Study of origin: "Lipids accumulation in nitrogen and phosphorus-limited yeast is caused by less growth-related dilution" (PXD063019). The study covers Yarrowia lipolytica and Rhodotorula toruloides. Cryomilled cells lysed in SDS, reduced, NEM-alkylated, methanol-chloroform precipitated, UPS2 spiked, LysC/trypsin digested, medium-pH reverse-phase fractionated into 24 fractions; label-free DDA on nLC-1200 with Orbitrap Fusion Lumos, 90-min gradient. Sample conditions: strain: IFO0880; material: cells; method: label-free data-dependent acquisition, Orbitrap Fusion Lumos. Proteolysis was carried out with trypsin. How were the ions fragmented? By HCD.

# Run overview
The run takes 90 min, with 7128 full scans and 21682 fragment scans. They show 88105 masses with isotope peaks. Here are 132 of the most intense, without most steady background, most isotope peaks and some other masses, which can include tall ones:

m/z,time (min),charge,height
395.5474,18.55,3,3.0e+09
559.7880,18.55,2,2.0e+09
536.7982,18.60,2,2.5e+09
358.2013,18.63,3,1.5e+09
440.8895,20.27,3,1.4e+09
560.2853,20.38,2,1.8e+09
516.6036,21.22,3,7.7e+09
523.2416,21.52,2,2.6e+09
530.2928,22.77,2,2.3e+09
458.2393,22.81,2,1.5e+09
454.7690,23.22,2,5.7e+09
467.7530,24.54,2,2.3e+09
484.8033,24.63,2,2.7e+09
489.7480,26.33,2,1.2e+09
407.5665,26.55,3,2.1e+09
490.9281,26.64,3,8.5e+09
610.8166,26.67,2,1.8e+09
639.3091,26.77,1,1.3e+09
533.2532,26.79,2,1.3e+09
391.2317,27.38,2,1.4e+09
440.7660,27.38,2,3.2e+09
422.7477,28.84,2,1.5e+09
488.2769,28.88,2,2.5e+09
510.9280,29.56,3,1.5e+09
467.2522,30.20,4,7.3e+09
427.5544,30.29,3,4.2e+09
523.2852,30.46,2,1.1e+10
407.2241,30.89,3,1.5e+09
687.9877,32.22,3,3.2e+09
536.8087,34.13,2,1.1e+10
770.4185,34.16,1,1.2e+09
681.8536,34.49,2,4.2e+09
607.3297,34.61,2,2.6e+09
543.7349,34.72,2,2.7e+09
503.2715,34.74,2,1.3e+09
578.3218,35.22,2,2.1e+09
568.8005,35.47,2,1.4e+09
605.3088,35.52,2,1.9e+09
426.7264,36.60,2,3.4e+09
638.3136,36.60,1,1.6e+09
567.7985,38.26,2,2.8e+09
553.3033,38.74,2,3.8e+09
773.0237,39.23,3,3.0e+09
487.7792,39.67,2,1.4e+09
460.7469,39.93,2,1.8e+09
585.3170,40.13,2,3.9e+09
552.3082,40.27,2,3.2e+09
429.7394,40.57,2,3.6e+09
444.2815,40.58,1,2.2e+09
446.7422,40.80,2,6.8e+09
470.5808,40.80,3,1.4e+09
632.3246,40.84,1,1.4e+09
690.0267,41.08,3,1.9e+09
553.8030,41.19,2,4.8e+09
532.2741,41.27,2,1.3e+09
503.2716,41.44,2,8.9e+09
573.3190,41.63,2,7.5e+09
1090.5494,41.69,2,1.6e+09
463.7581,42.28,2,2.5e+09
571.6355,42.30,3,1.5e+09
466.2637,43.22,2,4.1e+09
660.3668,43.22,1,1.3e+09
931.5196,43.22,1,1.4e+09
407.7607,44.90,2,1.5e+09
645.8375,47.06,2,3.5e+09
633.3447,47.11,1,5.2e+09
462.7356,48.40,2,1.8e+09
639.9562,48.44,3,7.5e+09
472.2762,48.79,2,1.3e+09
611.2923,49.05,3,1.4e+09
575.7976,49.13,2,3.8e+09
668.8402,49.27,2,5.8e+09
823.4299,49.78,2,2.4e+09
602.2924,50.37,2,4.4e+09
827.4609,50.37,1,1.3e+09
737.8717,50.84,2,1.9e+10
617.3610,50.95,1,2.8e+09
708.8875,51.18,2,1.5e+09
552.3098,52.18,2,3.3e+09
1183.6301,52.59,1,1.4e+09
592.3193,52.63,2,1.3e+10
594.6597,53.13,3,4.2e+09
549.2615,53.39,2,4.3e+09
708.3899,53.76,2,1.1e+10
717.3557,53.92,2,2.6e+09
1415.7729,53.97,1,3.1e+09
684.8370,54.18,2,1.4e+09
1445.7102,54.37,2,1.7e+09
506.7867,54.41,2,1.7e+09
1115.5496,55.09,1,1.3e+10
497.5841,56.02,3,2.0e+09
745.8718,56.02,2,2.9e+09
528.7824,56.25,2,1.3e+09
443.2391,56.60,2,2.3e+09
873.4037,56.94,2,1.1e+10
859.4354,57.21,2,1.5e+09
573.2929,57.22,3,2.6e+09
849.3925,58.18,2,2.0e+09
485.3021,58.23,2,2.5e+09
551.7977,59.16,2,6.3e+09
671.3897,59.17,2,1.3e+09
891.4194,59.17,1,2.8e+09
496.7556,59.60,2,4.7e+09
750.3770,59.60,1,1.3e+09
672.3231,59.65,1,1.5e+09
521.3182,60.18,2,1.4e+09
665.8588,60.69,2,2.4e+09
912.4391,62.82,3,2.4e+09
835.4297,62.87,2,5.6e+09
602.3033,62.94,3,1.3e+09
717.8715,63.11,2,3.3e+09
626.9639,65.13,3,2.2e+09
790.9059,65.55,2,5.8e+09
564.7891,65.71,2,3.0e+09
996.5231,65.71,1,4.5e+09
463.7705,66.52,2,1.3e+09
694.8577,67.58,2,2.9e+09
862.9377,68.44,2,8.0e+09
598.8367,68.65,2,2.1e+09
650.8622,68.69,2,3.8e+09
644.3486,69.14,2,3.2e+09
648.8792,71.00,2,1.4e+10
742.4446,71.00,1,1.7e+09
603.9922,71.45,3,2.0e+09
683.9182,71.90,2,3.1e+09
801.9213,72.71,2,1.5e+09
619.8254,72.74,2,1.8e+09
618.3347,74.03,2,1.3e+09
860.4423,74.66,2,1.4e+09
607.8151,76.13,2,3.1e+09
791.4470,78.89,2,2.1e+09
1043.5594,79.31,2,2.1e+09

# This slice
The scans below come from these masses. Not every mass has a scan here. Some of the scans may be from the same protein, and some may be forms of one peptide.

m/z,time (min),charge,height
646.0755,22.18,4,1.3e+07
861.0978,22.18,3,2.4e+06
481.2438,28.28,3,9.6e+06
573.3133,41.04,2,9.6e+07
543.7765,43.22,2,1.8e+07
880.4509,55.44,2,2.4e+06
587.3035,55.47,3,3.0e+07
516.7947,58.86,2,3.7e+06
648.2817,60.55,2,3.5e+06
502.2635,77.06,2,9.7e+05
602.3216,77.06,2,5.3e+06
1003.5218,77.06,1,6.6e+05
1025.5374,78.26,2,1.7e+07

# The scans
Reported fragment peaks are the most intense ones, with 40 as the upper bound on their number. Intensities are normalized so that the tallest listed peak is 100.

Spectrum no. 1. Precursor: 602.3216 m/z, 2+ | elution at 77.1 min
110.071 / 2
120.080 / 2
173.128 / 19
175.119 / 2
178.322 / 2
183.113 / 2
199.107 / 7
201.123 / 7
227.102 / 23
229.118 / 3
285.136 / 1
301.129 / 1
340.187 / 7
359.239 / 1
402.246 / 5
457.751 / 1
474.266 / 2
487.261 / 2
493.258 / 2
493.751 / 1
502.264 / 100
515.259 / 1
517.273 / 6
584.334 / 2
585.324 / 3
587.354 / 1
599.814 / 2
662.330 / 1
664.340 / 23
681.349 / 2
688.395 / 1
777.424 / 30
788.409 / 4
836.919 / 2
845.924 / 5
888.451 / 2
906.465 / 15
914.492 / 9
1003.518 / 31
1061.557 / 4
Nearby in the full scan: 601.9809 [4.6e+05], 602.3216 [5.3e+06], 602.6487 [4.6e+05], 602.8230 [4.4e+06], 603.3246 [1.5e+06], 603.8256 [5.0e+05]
What each peak is:
502.264,y8^2
1003.518,y8
777.424,y6
664.340,y5
227.102,int. PE
173.128,a2
906.465,y7
340.187,int. LPE
199.107,int. PE-28
201.123,b2
517.273,y4
402.246,y3
229.118,int. DL
493.258,y8-18^2
175.119,y1
120.080,imm(F)
183.113,b2-18
888.451,y7-18
493.751,y8-17^2
Proposed sequence: SLPEIFDLNR 99%
Source protein: BY PROTMAP: gi|472582175|gb|EMS19871.1| endopolyphosphatase [Rhodosporidium toruloides NP11] gi|647399723|emb|CDR44681.1| RHTO0S09e07624g1_1 [Rhodosporidium toruloides] (FGENESH: predicted gene_11.32, A0A0K3CMH3)

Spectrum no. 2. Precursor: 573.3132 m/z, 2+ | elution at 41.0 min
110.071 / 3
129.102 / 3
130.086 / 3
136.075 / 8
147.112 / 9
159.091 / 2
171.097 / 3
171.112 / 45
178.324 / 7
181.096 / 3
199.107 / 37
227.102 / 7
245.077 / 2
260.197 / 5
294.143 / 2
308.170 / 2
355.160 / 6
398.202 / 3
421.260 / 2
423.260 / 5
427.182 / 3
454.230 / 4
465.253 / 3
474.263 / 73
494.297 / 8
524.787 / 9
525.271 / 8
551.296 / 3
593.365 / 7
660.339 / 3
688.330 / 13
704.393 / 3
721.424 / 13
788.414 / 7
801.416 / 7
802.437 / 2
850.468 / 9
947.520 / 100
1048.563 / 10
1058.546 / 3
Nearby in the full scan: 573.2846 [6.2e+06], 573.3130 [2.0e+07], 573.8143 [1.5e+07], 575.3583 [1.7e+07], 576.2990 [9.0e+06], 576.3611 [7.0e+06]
What each peak is:
947.520,y8
474.263,y8^2
171.112,a2
199.107,b2
721.424,y6
688.330,int. PEQVAY
1048.563,y9
850.468,y7
524.787,y9^2
147.112,y1
136.075,imm(Y)
494.297,y4
593.365,y5
227.102,int. PE
355.160,int. PEQ
423.260,y3
260.197,y2
454.230,int. PEQV
130.086,y1-17
181.096,b2-18
129.102,y1-18
704.393,y6-17
Proposed sequence: PTPEQVAYIK 99%
Source protein: ubiquitinyl hydrolase 1 (FGENESH: predicted gene_3.166, A0A0K3C824)

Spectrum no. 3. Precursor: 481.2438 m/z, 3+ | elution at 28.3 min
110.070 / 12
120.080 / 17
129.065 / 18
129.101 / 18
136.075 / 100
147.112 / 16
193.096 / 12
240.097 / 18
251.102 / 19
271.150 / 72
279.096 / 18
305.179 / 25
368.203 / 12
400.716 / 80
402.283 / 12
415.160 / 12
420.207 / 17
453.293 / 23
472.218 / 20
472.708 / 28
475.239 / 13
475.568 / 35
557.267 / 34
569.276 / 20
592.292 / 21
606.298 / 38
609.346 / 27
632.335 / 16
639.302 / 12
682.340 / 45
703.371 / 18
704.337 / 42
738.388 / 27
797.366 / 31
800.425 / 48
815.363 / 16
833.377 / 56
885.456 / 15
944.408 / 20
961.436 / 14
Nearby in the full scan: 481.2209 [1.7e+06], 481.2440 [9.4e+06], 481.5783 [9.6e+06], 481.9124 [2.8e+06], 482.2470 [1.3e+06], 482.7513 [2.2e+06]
What each peak is:
271.150,b3
833.377,y7
704.337,y6
475.568,precursor-17^3
557.267,y5
472.708,y8-17^2
738.388,b7
609.346,b6
305.179,y3
569.276,b10^2
944.408,y8-17
472.218,y8-18^2
129.101,y1-18
420.207,y4
120.080,imm(F)
147.112,y1
815.363,y7-18
885.456,b8
961.436,y8
475.239,precursor-18^3
110.070,imm(H)
639.302,b12-18^2
368.203,b4
Proposed sequence: RGGPLQEFHDGTK 99%
Source protein: BY PROTMAP: gi|472587304|gb|EMS24803.1| G-patch and DUF1604 domain containing protein [Rhodosporidium toruloides NP11] gi|647401231|emb|CDR47326.1| RHTO0S14e02190g1_1 [Rhodosporidium toruloides] (FGENESH: predicted gene_2.591, A0A0K3CED7)

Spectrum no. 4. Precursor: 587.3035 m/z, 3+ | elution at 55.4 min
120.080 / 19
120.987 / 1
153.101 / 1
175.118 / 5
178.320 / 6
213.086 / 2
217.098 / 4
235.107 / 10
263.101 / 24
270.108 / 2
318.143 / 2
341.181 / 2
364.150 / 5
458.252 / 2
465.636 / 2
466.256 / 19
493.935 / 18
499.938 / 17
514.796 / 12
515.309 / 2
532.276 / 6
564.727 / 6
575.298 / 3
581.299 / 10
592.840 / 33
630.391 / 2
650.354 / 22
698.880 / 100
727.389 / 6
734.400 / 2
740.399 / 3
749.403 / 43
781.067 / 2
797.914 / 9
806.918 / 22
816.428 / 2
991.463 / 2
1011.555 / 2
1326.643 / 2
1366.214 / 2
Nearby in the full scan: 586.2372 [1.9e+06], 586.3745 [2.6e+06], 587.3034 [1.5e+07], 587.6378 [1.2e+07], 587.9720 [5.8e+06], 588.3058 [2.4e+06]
What each peak is:
698.880,y13^2
749.403,y14^2
592.840,y11^2
263.101,b2
806.918,y15^2
650.354,y12^2
466.256,y13^3
120.080,imm(F)
499.938,y14^3
514.796,y9^2
235.107,a2
581.299,precursor-18^3
797.914,y15-18^2
364.150,b3
175.118,y1
740.399,y14-18^2
458.252,y8^2
816.428,y7
1011.555,y9-17
213.086,int. PD
270.108,int. PDG
Proposed sequence: FDTPDGVIVGEEGIRR 99%
Source protein: glycerol kinase (FGENESH: predicted gene_14.241, A0A0K3CQU6)

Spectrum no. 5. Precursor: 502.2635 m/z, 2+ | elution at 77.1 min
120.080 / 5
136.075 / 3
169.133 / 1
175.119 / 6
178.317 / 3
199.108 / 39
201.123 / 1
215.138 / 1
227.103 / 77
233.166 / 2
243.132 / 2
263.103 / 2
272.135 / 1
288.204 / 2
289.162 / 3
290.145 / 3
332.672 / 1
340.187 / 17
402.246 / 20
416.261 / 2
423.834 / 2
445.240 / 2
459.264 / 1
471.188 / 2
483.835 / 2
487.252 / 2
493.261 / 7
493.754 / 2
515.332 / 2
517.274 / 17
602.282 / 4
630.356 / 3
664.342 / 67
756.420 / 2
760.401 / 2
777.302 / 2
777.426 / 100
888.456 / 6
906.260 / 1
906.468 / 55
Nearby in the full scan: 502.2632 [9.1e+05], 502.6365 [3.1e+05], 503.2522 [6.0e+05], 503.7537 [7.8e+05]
Relative to scan 1, the neutral mass is about 200.12 Da lighter. The two peak together, so the shorter may have broken off the longer in the ion source. The peaks in common include scan 1's y1, y3, y4, y5, y6 and y7.
What each peak is:
777.426,y6
227.103,b2
664.342,y5
906.468,y7
199.108,a2
402.246,y3
340.187,b3
517.274,y4
493.261,precursor-18^2
888.456,y7-18
175.119,y1
120.080,imm(F)
602.282,b5
289.162,y2
760.401,y6-17
263.103,int. FD
487.252,b4
243.132,int. EI
493.754,precursor-17^2
459.264,a4
332.672,y5^2
272.135,y2-17
215.138,int. EI-28
Proposed sequence: PEIFDLNR 99%
Source protein: BY PROTMAP: gi|472582175|gb|EMS19871.1| endopolyphosphatase [Rhodosporidium toruloides NP11] gi|647399723|emb|CDR44681.1| RHTO0S09e07624g1_1 [Rhodosporidium toruloides] (FGENESH: predicted gene_11.32, A0A0K3CMH3)

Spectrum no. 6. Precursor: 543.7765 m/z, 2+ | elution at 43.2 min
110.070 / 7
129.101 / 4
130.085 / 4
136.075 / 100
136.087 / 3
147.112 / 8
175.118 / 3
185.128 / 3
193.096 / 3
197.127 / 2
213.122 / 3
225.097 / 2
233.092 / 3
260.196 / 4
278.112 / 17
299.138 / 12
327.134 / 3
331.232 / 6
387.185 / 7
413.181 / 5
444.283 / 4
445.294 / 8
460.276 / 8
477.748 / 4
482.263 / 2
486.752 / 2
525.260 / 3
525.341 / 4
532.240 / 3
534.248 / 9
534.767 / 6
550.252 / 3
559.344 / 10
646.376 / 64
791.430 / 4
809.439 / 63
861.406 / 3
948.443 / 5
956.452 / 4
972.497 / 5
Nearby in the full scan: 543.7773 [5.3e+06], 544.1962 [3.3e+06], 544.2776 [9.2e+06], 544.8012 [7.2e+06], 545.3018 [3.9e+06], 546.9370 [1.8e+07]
What each peak is:
136.075,imm(Y)
646.376,y6
809.439,y7
278.112,b3
299.138,int. YY-28
559.344,y5
460.276,y4
147.112,y1
387.185,int. SVEA
331.232,y3
534.767,precursor-18^2
972.497,y8
791.430,y7-18
260.196,y2
129.101,y1-18
477.748,y8-18^2
130.085,y1-17
327.134,int. YY
185.128,int. AI
486.752,y8^2
Proposed sequence: GGYYSVEAIK 99%
Source protein: BY PROTMAP: gi|472582175|gb|EMS19871.1| endopolyphosphatase [Rhodosporidium toruloides NP11] gi|647399723|emb|CDR44681.1| RHTO0S09e07624g1_1 [Rhodosporidium toruloides] (FGENESH: predicted gene_11.32, A0A0K3CMH3)

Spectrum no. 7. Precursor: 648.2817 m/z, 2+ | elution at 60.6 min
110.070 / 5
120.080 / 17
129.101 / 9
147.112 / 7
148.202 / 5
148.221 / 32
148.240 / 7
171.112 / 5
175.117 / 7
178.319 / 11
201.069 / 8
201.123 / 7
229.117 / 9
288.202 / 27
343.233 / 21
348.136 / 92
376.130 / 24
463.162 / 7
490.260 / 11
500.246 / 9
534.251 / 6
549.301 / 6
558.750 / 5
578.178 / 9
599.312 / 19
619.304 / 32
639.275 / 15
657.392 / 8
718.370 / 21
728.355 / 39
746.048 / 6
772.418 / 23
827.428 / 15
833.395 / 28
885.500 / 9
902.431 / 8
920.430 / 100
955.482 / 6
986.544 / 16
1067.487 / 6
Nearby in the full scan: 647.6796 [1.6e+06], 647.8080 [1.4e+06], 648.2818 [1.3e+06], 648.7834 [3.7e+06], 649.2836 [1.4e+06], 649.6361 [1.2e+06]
What each peak is:
920.430,y8
348.136,a2
619.304,y5
833.395,y7
288.202,y2
376.130,b2
718.370,y6
120.080,imm(F)
639.275,precursor-18^2
490.260,y4
229.117,int. VE
201.069,a1
201.123,int. VE-28
175.117,y1
463.162,b3
1067.487,y9
534.251,y9^2
Proposed sequence: C(nem)FSDVESDLR 99%
Source protein: Cytoplasmic protein (AAT19DRAFT_16011, A0A2T0A5G9)

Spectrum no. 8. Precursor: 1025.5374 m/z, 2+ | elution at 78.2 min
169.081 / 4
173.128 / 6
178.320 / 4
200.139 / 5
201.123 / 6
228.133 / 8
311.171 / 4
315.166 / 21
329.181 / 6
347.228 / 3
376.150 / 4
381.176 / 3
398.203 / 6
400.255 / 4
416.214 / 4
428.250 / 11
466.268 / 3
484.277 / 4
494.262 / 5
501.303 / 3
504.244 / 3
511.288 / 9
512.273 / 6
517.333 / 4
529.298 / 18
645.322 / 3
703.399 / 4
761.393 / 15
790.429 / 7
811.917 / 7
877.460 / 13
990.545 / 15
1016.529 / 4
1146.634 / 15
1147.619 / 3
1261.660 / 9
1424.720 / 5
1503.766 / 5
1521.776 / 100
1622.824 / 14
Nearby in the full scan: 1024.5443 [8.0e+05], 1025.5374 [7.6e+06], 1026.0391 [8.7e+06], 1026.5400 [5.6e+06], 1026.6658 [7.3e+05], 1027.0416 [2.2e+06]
What each peak is:
1521.776,y15
315.166,b3
529.298,b5
761.393,y15^2
1146.634,y12
990.545,y10
1622.824,y16
877.460,y9
428.250,b4
511.288,b5-18
1261.660,y13
228.133,int. LN
811.917,y16^2
790.429,y8
173.128,a2
512.273,b5-17
201.123,b2
329.181,int. NLT
1503.766,y15-18
200.139,int. LN-28
1424.720,y14
311.171,int. NLT-18
400.255,a4
703.399,y7
517.333,y5
376.150,int. PYD
1016.529,precursor-18^2
501.303,a5
347.228,y3
645.322,int. PYDGVL
Proposed sequence: SLNLTPYDGVLSSGEGLTVK 99%
Source protein: BY PROTMAP: gi|472582175|gb|EMS19871.1| endopolyphosphatase [Rhodosporidium toruloides NP11] gi|647399723|emb|CDR44681.1| RHTO0S09e07624g1_1 [Rhodosporidium toruloides] (FGENESH: predicted gene_11.32, A0A0K3CMH3)

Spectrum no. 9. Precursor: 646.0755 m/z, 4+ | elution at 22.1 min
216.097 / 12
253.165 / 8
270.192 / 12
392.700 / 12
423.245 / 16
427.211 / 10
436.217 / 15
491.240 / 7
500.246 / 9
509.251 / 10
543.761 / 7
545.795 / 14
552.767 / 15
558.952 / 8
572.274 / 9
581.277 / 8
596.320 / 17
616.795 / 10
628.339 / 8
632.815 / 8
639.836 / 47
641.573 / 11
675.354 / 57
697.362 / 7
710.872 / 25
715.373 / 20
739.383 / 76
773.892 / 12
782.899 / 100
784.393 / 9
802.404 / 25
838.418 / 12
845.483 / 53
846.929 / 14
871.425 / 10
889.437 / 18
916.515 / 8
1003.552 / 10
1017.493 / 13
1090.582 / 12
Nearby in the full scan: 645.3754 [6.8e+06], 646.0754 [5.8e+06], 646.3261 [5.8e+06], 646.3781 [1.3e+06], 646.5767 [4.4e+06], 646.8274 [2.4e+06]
What each peak is:
782.899,y17^2
739.383,y16^2
675.354,y14^2
845.483,y8
639.836,y13^2
710.872,y15^2
802.404,b8
715.373,b7
889.437,b9
596.320,y12^2
423.245,y8^2
552.767,b11^2
436.217,b9-18^2
545.795,y11^2
846.929,y18^2
1017.493,b10
270.192,b2
773.892,y17-18^2
838.418,y18-17^2
392.700,b8-18^2
216.097,int. SQ
1090.582,y11
641.573,precursor-18^4
616.795,b13^2
509.251,b10^2
1003.552,y10
871.425,b9-18
500.246,b10-18^2
784.393,b8-18
572.274,b12-18^2
581.277,b12^2
628.339,b6
916.515,y9
253.165,b2-17
543.761,b11-18^2
697.362,b7-18
Proposed sequence: LRPSSSSSSQSGAASTSSAPSTLSGRK 99%
Source protein: Uncharacterized protein (FGENESH: predicted gene_7.90, A0A0K3CDP9)

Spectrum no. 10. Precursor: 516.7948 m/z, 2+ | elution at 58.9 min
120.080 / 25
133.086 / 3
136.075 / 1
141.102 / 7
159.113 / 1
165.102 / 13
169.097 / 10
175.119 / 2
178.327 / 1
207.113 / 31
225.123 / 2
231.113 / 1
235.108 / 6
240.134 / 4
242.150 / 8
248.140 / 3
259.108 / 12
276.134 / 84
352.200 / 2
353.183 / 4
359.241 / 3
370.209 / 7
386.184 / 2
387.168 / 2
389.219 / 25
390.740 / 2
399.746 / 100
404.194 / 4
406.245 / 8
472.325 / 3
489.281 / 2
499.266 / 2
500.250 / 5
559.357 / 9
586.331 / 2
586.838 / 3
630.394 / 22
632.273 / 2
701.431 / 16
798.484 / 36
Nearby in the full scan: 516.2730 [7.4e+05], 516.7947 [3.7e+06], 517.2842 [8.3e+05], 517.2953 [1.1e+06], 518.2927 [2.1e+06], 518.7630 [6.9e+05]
What each peak is:
399.746,y8^2
798.484,y8
207.113,a2
120.080,imm(F)
630.394,y6
701.431,y7
169.097,int. PA
559.357,y5
141.102,int. PA-28
235.108,b2
240.134,int. PAA
359.241,y3
472.325,y4
390.740,y8-18^2
175.119,y1
Proposed sequence: SFPAASIALR 99%
Source protein: BD-FAE-like domain-containing protein (AAT19DRAFT_10688, A0A2S9ZZF1)

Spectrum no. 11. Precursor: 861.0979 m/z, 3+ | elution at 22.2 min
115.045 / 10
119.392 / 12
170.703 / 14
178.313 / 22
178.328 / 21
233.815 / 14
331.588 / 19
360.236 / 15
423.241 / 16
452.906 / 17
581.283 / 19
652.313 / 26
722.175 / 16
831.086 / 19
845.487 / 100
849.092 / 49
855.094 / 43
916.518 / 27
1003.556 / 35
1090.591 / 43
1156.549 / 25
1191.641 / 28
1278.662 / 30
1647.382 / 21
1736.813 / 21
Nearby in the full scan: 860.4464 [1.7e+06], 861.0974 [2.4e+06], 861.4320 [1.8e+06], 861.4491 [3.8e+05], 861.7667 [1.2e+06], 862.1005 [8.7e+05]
The same neutral mass as scan 9, in a different charge state and at about the same time. Shared peaks include scan 9's b12^2, y8, y8^2, y9, y10 and y11.
What each peak is:
845.487,y8
1090.591,y11
855.094,precursor-18^3
1003.556,y10
1278.662,y13
1191.641,y12
916.518,y9
652.313,b14^2
1156.549,y25^2
1736.813,b19
581.283,b12^2
423.241,y8^2
360.236,y3
Proposed sequence: LRPSSSSSSQSGAASTSSAPSTLSGRK 90%
Source protein: Uncharacterized protein (FGENESH: predicted gene_7.90, A0A0K3CDP9)

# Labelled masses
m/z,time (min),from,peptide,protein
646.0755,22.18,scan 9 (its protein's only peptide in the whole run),LRPSSSSSSQSGAASTSSAPSTLSGRK,Uncharacterized protein (A0A0K3CDP9) (rests on one peptide)
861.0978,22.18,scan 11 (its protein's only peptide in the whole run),LRPSSSSSSQSGAASTSSAPSTLSGRK,Uncharacterized protein (A0A0K3CDP9) (rests on one peptide)
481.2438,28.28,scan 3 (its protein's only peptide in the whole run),RGGPLQEFHDGTK,BY PROTMAP: gi|472587304|gb|EMS24803.1| G-patch and DUF1604 domain containing protein [Rhodosporidium toruloides NP11] gi|647401231|emb|CDR47326.1| RHTO0S14e02190g1_1 [Rhodosporidium toruloides] (A0A0K3CED7) (rests on one peptide)
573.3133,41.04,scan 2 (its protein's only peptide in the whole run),PTPEQVAYIK,ubiquitinyl hydrolase 1 (A0A0K3C824) (rests on one peptide)
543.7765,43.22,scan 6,GGYYSVEAIK,BY PROTMAP: gi|472582175|gb|EMS19871.1| endopolyphosphatase [Rhodosporidium toruloides NP11] gi|647399723|emb|CDR44681.1| RHTO0S09e07624g1_1 [Rhodosporidium toruloides] (A0A0K3CMH3)
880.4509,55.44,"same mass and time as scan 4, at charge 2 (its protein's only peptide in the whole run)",FDTPDGVIVGEEGIRR,glycerol kinase (A0A0K3CQU6) (rests on one peptide)
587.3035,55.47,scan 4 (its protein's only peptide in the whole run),FDTPDGVIVGEEGIRR,glycerol kinase (A0A0K3CQU6) (rests on one peptide)
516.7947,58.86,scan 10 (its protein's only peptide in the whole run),SFPAASIALR,BD-FAE-like domain-containing protein (A0A2S9ZZF1) (rests on one peptide)
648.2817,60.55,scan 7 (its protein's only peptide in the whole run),C(nem)FSDVESDLR,Cytoplasmic protein (A0A2T0A5G9) (rests on one peptide)
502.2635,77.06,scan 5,PEIFDLNR,BY PROTMAP: gi|472582175|gb|EMS19871.1| endopolyphosphatase [Rhodosporidium toruloides NP11] gi|647399723|emb|CDR44681.1| RHTO0S09e07624g1_1 [Rhodosporidium toruloides] (A0A0K3CMH3)
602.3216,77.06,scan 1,SLPEIFDLNR,BY PROTMAP: gi|472582175|gb|EMS19871.1| endopolyphosphatase [Rhodosporidium toruloides NP11] gi|647399723|emb|CDR44681.1| RHTO0S09e07624g1_1 [Rhodosporidium toruloides] (A0A0K3CMH3)
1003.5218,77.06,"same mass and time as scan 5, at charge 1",PEIFDLNR,BY PROTMAP: gi|472582175|gb|EMS19871.1| endopolyphosphatase [Rhodosporidium toruloides NP11] gi|647399723|emb|CDR44681.1| RHTO0S09e07624g1_1 [Rhodosporidium toruloides] (A0A0K3CMH3)
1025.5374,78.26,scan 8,SLNLTPYDGVLSSGEGLTVK,BY PROTMAP: gi|472582175|gb|EMS19871.1| endopolyphosphatase [Rhodosporidium toruloides NP11] gi|647399723|emb|CDR44681.1| RHTO0S09e07624g1_1 [Rhodosporidium toruloides] (A0A0K3CMH3)

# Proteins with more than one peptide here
- Scans 1, 5, 6 and 8: 4 peptides of BY PROTMAP: gi|472582175|gb|EMS19871.1| endopolyphosphatase [Rhodosporidium toruloides NP11] gi|647399723|emb|CDR44681.1| RHTO0S09e07624g1_1 [Rhodosporidium toruloides] (FGENESH: predicted gene_11.32, A0A0K3CMH3). These scans cover residues 172-181, 242-251 and 664-683 of its 716 residues.